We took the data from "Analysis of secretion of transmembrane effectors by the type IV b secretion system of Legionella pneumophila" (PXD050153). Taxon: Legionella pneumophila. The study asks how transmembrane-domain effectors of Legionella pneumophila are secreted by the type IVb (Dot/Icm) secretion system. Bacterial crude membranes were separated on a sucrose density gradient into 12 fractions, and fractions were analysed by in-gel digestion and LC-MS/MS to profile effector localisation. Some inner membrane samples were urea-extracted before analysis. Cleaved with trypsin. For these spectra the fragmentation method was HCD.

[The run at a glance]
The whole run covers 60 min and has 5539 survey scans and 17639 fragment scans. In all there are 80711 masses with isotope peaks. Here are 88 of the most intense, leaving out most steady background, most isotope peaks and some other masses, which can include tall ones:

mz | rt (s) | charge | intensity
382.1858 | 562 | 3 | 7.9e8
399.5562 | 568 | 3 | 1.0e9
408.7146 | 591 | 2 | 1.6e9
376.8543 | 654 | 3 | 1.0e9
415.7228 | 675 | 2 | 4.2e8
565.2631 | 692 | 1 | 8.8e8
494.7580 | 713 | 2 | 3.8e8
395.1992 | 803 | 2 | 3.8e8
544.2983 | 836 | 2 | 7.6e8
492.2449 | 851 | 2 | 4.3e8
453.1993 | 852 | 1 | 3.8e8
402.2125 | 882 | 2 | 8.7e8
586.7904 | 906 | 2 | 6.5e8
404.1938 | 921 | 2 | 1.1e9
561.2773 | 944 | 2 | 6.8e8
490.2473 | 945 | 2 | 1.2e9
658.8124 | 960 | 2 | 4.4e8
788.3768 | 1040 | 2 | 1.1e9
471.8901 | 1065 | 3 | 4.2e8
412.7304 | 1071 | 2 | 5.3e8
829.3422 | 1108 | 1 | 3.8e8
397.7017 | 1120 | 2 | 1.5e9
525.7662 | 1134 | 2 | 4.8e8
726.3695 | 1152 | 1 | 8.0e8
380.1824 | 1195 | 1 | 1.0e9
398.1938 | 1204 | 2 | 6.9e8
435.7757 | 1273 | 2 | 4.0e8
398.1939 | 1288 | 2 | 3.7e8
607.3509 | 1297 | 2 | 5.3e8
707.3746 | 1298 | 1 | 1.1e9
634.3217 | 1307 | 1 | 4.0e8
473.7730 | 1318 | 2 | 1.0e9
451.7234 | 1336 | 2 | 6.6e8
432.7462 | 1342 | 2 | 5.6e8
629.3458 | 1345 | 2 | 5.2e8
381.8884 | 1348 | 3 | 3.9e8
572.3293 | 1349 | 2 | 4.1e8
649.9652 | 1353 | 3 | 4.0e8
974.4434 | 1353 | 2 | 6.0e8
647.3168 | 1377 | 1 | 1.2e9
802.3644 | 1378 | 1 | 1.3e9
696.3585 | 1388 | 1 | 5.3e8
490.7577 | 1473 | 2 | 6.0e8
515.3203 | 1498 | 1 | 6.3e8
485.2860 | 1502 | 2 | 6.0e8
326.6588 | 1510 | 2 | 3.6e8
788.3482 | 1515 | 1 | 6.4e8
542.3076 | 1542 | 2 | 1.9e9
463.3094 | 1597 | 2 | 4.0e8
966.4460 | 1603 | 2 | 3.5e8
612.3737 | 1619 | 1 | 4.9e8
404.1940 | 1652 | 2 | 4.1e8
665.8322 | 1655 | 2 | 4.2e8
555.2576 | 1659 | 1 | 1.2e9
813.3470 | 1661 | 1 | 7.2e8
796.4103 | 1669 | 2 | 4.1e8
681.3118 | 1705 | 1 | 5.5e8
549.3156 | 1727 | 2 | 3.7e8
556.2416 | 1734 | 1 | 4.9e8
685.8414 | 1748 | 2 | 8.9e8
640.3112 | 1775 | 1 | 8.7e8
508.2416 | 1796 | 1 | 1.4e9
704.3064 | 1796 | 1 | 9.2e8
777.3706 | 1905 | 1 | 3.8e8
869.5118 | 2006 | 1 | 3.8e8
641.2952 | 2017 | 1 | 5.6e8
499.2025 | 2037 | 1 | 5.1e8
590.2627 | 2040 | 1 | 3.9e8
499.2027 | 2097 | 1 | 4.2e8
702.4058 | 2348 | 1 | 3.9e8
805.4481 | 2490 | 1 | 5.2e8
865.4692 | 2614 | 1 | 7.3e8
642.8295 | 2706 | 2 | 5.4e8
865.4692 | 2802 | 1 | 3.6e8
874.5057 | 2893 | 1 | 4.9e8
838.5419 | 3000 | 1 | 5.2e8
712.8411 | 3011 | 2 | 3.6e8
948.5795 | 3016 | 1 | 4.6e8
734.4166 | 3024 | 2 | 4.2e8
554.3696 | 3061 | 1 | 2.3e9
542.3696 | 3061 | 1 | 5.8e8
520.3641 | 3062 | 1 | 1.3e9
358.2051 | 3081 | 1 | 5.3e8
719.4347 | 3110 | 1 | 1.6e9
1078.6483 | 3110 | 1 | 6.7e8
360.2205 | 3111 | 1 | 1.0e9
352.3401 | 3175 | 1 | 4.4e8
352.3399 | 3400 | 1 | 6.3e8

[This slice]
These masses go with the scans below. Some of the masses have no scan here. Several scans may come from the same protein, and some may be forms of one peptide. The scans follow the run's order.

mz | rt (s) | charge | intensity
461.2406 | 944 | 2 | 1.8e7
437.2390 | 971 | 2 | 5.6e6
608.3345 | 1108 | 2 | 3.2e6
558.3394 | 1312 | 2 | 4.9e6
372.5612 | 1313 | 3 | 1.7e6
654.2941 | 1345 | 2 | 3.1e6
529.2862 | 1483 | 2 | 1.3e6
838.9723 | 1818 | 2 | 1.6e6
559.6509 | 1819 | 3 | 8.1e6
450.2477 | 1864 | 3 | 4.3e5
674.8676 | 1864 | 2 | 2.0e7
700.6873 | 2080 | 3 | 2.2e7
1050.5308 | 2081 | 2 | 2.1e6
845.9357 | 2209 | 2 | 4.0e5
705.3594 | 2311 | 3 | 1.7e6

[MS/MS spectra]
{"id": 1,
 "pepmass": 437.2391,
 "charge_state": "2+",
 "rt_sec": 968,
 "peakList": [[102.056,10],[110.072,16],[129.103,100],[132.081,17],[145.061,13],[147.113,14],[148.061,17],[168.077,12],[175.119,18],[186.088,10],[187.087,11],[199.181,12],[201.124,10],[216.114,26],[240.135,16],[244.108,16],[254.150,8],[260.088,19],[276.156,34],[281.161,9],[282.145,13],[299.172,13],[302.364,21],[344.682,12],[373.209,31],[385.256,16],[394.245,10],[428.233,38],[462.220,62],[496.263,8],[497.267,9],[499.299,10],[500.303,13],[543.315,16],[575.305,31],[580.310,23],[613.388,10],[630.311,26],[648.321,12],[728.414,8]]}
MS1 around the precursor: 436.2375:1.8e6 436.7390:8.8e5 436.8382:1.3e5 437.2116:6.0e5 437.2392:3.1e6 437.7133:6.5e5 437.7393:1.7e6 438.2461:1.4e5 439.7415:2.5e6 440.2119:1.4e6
Interpretation: QGLLGEKE
How sure: 0.99
Fragment matches: y4 = 462.220 | precursor-H2O^2+ = 428.233 | y2 = 276.156 | y5 = 575.305 | y7^2+ = 373.209 | b6-H2O = 580.310 | y1 = 148.061 | b3 = 299.172 | b3-NH3 = 282.145 | b2-H2O = 168.077 | b2 = 186.088 | b4-H2O = 394.245 | immonium E = 102.056 | b3-H2O = 281.161

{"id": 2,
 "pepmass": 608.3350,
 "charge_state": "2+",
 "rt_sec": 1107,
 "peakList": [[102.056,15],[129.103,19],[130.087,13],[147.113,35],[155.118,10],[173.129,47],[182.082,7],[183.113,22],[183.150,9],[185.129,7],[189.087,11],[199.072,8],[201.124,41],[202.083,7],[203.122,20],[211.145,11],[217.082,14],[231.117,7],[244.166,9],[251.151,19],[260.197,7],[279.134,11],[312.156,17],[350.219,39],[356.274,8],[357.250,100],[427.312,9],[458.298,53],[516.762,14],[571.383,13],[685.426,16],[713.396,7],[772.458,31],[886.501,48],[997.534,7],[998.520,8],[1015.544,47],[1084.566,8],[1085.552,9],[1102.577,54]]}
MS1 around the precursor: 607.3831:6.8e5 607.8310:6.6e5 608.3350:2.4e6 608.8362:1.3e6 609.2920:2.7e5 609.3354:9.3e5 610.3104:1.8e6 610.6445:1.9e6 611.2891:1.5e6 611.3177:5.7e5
Interpretation: LSQ[Deamidated]NSNITPIK
How sure: 0.99
Fragment matches: y3 = 357.250 | y10 = 1102.577 | y4 = 458.298 | y8 = 886.501 | y9 = 1015.544 | a2 = 173.129 | b2 = 201.124 | y1 = 147.113 | y7 = 772.458 | b2-H2O = 183.113 | y1-H2O = 129.103 | b3-H2O = 312.156 | y6 = 685.426 | internal SQ[Deamidated] = 217.082 | y5 = 571.383 | y1-NH3 = 130.087 | internal PI = 211.145 | internal SQ[Deamidated]-CO = 189.087 | y10-NH3 = 1085.552 | internal PI-CO = 183.150 | y9-NH3 = 998.520 | internal SQ[Deamidated]-H2O = 199.072 | y10-H2O = 1084.566 | internal NS = 202.083 | y9-H2O = 997.534 | y2 = 260.197

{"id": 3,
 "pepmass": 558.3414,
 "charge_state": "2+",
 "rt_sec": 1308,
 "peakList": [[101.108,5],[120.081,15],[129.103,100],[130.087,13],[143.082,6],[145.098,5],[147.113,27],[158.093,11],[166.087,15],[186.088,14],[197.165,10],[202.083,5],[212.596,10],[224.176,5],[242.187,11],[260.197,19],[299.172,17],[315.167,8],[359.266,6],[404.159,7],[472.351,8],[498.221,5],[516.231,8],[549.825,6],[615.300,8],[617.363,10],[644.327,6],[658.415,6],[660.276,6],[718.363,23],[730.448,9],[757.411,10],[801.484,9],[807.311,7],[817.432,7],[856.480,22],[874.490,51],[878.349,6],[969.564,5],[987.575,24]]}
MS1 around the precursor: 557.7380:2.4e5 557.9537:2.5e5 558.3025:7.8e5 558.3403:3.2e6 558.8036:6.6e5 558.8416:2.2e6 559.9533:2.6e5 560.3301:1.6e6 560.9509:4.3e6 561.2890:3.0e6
Interpretation: KLSEADLVIK
How sure: 0.99
Fragment matches: y1-H2O = 129.103 | y8 = 874.490 | y1 = 147.113 | y9 = 987.575 | b8 = 856.480 | y2 = 260.197 | y1-NH3 = 130.087 | b2 = 242.187 | b7 = 757.411 | y4 = 472.351 | y6 = 658.415 | b6 = 644.327 | precursor-NH3^2+ = 549.825 | y3 = 359.266 | b9 = 969.564 | a1 = 101.108 | b2-H2O = 224.176

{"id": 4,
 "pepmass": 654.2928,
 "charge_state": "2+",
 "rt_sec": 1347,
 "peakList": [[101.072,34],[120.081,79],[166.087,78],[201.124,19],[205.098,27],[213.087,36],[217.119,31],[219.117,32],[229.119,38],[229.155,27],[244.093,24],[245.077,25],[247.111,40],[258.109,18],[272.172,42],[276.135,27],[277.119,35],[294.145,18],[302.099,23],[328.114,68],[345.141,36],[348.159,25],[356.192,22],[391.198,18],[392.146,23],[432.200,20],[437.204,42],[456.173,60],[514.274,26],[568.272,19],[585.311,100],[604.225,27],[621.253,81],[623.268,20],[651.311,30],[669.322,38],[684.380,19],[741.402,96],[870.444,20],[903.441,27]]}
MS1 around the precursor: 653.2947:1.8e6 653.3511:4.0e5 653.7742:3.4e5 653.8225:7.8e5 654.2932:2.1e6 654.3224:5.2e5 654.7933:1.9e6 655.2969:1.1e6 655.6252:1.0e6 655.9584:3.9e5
Interpretation: IGGQETTPDDQF
How sure: 0.90
Fragment matches: y5 = 621.253 | immonium F = 120.081 | y1 = 166.087 | internal PDD = 328.114 | internal PDDQ = 456.173 | b7-H2O = 669.322 | y2-NH3 = 277.119 | immonium Q = 101.072 | y2-H2O = 276.135 | y5-NH3 = 604.225 | y3-NH3 = 392.146 | b4 = 356.192 | b6-H2O = 568.272 | y2 = 294.145

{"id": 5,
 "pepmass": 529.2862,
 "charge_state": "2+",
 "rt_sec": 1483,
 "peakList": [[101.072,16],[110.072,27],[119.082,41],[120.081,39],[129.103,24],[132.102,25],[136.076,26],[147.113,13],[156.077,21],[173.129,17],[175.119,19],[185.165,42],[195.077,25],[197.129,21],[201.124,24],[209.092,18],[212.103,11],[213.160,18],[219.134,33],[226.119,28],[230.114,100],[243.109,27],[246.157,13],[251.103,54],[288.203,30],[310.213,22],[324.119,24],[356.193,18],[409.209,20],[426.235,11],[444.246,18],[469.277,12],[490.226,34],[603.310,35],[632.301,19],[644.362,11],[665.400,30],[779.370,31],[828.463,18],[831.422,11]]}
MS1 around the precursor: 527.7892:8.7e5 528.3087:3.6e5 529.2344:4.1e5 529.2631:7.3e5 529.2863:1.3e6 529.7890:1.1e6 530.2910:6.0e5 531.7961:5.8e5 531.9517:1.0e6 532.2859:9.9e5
Interpretation: TQYPVIISH
How sure: 0.90
Fragment matches: b2 = 230.114 | b4 = 490.226 | y6 = 665.400 | immonium H = 110.072 | y2 = 243.109 | immonium Y = 136.076 | internal PVI = 310.213 | y1 = 156.077 | y7 = 828.463 | y3 = 356.193 | immonium Q = 101.072 | y4 = 469.277 | b2-H2O = 212.103

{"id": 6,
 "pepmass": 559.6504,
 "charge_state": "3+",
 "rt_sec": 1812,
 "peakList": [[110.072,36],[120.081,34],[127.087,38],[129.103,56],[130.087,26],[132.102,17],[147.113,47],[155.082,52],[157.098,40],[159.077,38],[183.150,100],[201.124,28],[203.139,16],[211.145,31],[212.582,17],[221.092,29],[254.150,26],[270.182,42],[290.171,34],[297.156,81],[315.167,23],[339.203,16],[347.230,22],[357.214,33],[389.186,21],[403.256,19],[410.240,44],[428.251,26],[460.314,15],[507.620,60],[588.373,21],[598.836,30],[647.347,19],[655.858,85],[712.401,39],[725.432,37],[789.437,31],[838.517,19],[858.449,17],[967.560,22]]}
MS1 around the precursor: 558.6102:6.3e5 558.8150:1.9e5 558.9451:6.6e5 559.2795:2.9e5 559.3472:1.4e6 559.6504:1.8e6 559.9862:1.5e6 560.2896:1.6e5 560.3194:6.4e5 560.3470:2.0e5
Interpretation: VGPINTQELHQLSIK
How sure: 0.99
Fragment matches: internal PI-CO = 183.150 | y11^2+ = 655.858 | y13^3+ = 507.620 | a2 = 129.103 | internal GP = 155.082 | y1 = 147.113 | b2 = 157.098 | y12^2+ = 712.401 | internal GP-CO = 127.087 | y6 = 725.432 | immonium H = 110.072 | internal PI = 211.145 | y14^2+ = 789.437 | y10^2+ = 598.836 | internal LS = 201.124 | y1-NH3 = 130.087 | b3 = 254.150 | y8 = 967.560 | y3 = 347.230 | y5 = 588.373 | y7 = 838.517 | y11-NH3^2+ = 647.347 | y4 = 460.314

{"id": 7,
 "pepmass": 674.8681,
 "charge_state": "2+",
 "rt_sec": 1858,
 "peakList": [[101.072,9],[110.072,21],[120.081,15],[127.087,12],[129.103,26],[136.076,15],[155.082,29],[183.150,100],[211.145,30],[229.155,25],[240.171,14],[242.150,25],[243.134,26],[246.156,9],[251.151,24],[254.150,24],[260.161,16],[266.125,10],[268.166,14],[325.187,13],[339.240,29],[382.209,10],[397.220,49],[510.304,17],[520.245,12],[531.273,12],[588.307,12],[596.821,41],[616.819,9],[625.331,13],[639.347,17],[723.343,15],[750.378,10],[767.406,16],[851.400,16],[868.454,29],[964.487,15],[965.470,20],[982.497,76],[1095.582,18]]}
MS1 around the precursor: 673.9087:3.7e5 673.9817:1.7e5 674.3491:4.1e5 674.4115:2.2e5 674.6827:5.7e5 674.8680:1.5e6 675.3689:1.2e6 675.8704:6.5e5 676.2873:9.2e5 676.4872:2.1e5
Relative to scan 6, the neutral mass is about 328.21 Da lighter. Shared peaks include that scan's b3. Moved by the same mass, divided by the ion's charge: that scan's y5 to 260.161 (y2 here), y6 to 397.220 (y3 here), y7 to 510.304 (y4 here), y8 to 639.347 (y5 here), y14^2+ to 625.331 (y11^2+ here).
Interpretation: VGPINTQELHQL
How sure: 0.99
Fragment matches: internal PI-CO = 183.150 | y8 = 982.497 | y3 = 397.220 | y10^2+ = 596.821 | internal PI = 211.145 | internal GP = 155.082 | y7 = 868.454 | y2-NH3 = 243.134 | a2 = 129.103 | y2-H2O = 242.150 | b3 = 254.150 | internal LH = 251.151 | immonium H = 110.072 | y8-NH3 = 965.470 | y9 = 1095.582 | y4 = 510.304 | y5 = 639.347 | y6 = 767.406 | y2 = 260.161 | y8-H2O = 964.487 | internal GPI = 268.166 | internal PIN = 325.187 | y11^2+ = 625.331 | internal GP-CO = 127.087 | y10-NH3^2+ = 588.307 | y6-NH3 = 750.378 | internal HQ = 266.125 | internal GPIN = 382.209 | y11-NH3^2+ = 616.819 | immonium Q = 101.072

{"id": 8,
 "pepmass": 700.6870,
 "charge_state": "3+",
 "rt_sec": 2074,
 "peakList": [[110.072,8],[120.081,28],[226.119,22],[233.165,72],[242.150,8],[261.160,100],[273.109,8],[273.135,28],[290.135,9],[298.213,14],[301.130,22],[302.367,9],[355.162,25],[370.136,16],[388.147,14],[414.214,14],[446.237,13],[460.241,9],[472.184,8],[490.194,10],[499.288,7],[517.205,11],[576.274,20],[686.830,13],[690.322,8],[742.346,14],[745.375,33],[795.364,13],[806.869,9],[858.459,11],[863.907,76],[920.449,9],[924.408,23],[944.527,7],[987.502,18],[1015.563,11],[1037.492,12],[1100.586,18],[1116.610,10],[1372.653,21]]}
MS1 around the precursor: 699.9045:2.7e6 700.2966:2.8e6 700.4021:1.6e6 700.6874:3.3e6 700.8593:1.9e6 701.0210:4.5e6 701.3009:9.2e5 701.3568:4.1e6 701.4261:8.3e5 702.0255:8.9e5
Interpretation: LFIPQEPTHIESFDEAAR
How sure: 0.90
Fragment matches: b2 = 261.160 | y15^2+ = 863.907 | a2 = 233.165 | immonium F = 120.081 | internal PQE = 355.162 | y8 = 924.408 | internal PQ = 226.119 | y12 = 1372.653 | y15^3+ = 576.274 | y13-H2O^2+ = 742.346 | y4 = 446.237 | y12^2+ = 686.830 | y7 = 795.364 | y9 = 1037.492 | y14-NH3^2+ = 806.869 | y16^2+ = 920.449 | y6-H2O = 690.322 | immonium H = 110.072

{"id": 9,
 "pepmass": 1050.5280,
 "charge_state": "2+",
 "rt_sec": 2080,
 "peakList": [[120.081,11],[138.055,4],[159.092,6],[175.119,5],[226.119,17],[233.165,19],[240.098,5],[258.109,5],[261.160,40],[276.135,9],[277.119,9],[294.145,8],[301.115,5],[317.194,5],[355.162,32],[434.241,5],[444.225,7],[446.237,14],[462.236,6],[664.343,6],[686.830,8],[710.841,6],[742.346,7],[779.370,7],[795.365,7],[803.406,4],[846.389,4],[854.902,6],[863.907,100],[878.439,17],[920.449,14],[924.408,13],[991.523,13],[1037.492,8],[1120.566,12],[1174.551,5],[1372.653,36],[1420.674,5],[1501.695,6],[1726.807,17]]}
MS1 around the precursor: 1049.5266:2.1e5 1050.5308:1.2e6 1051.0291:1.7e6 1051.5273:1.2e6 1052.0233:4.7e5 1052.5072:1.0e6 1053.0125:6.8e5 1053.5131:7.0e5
The same neutral mass as scan 8, in a different charge state and at about the same time. Recurring here: scan 8's y4, y7, y8, y9, y12, y12^2+, y15^2+ and y16^2+.
Interpretation: LFIPQEPTHIESFDEAAR
How sure: 0.99
Fragment matches: y15^2+ = 863.907 | b2 = 261.160 | y12 = 1372.653 | internal PQE = 355.162 | a2 = 233.165 | y15 = 1726.807 | internal PQ = 226.119 | y4 = 446.237 | y16^2+ = 920.449 | y8 = 924.408 | immonium F = 120.081 | y9 = 1037.492 | y12^2+ = 686.830 | y7 = 795.365 | y13-H2O^2+ = 742.346 | y13 = 1501.695 | y15-H2O^2+ = 854.902 | y1 = 175.119 | internal QE-H2O = 240.098 | y10 = 1174.551 | internal QE = 258.109 | y3 = 317.194

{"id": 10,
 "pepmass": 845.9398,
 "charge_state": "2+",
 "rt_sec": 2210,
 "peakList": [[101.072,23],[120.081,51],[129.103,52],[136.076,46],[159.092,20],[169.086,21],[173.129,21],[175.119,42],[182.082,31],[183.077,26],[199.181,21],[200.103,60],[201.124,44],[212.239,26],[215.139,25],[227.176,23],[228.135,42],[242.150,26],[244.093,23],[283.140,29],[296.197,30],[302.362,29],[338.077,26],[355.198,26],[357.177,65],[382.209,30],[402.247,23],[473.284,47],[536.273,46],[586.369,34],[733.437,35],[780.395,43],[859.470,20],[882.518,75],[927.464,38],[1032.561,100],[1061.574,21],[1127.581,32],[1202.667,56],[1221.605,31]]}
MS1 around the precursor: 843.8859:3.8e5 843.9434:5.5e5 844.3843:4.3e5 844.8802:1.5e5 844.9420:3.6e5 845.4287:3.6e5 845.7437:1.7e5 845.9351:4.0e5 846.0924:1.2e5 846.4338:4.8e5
Interpretation: GASSGEGLGNQFLANIR
How sure: 0.90
Fragment matches: y9 = 1032.561 | internal GEGL = 357.177 | y11 = 1202.667 | immonium F = 120.081 | y4 = 473.284 | y1 = 175.119 | internal GLG = 228.135 | y6 = 733.437 | y5 = 586.369 | a2 = 101.072 | y3 = 402.247 | internal GEG = 244.093

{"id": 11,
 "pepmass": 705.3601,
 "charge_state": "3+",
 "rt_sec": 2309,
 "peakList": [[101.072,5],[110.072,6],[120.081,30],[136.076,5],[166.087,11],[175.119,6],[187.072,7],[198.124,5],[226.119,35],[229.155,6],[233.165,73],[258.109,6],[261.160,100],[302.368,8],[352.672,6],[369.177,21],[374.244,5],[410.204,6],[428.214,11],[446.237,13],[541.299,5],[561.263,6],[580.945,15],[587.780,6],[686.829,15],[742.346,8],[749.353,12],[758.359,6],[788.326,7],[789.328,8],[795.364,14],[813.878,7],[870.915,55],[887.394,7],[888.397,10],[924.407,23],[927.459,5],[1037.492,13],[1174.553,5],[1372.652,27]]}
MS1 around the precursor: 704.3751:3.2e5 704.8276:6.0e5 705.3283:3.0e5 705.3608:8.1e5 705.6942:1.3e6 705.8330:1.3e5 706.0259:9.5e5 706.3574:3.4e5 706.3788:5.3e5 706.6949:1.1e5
Relative to scan 9, this peptide measures about 14.02 Da heavier. Shared peaks include that scan's y1, y4, y7, y8, y9, y10, y12 and y12^2+. Shifted by that mass, divided by the ion's charge: that scan's y15^2+ to 870.915, y16^2+ to 927.459.
Interpretation: LFIPQE[Methyl]PTHIESFDEAAR
How sure: 0.90
Fragment matches: b2 = 261.160 | a2 = 233.165 | y15^2+ = 870.915 | internal PQ = 226.119 | immonium F = 120.081 | y12 = 1372.652 | y8 = 924.407 | internal PQE[Methyl] = 369.177 | y15^3+ = 580.945 | y12^2+ = 686.829 | y7 = 795.364 | y9 = 1037.492 | y4 = 446.237 | y13-H2O^2+ = 749.353 | y14-NH3^2+ = 813.878 | immonium H = 110.072 | y5 = 561.263 | y10^2+ = 587.780 | y13^2+ = 758.359 | y1 = 175.119 | y10 = 1174.553 | y16^2+ = 927.459 | immonium Q = 101.072 | internal PQ-CO = 198.124 | b3 = 374.244

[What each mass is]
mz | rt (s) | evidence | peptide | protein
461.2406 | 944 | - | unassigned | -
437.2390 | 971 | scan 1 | QGLLGEKE | icmV
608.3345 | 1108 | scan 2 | LSQ[Deamidated]NSNITPIK | Outer membrane beta-barrel protein (A0AAN5PDM5)
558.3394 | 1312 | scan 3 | KLSEADLVIK | icmV
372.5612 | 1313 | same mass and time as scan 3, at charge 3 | KLSEADLVIK | icmV
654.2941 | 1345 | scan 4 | IGGQETTPDDQF | a variant or close relative of Outer membrane beta-barrel protein (A0AAN5PDM5)
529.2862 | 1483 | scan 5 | TQYPVIISH | Outer membrane beta-barrel protein (A0AAN5PDM5)
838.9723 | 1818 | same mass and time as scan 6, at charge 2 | VGPINTQELHQLSIK | Outer membrane beta-barrel protein (A0AAN5PDM5)
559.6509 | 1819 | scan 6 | VGPINTQELHQLSIK | Outer membrane beta-barrel protein (A0AAN5PDM5)
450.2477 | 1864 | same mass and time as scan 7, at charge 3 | VGPINTQELHQL | Outer membrane beta-barrel protein (A0AAN5PDM5)
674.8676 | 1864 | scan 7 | VGPINTQELHQL | Outer membrane beta-barrel protein (A0AAN5PDM5)
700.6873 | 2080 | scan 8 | LFIPQEPTHIESFDEAAR | icmV
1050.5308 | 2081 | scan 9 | LFIPQEPTHIESFDEAAR | icmV
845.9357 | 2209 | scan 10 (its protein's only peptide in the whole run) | GASSGEGLGNQFLANIR | engD (rests on one peptide)
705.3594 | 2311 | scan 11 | LFIPQE[Methyl]PTHIESFDEAAR | icmV

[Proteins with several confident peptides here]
- Scans 1, 3, 8, 9 and 11: 3 peptides of IcmV (icmV, Q5ZS32). These scans cover residues 42-59, 62-71 and 144-151 of its 151 residues.
- Scans 2, 4, 5, 6 and 7: 5 peptides of Outer membrane beta-barrel protein (JBJ86_02020, A0AAN5PDM5) or of its close relatives.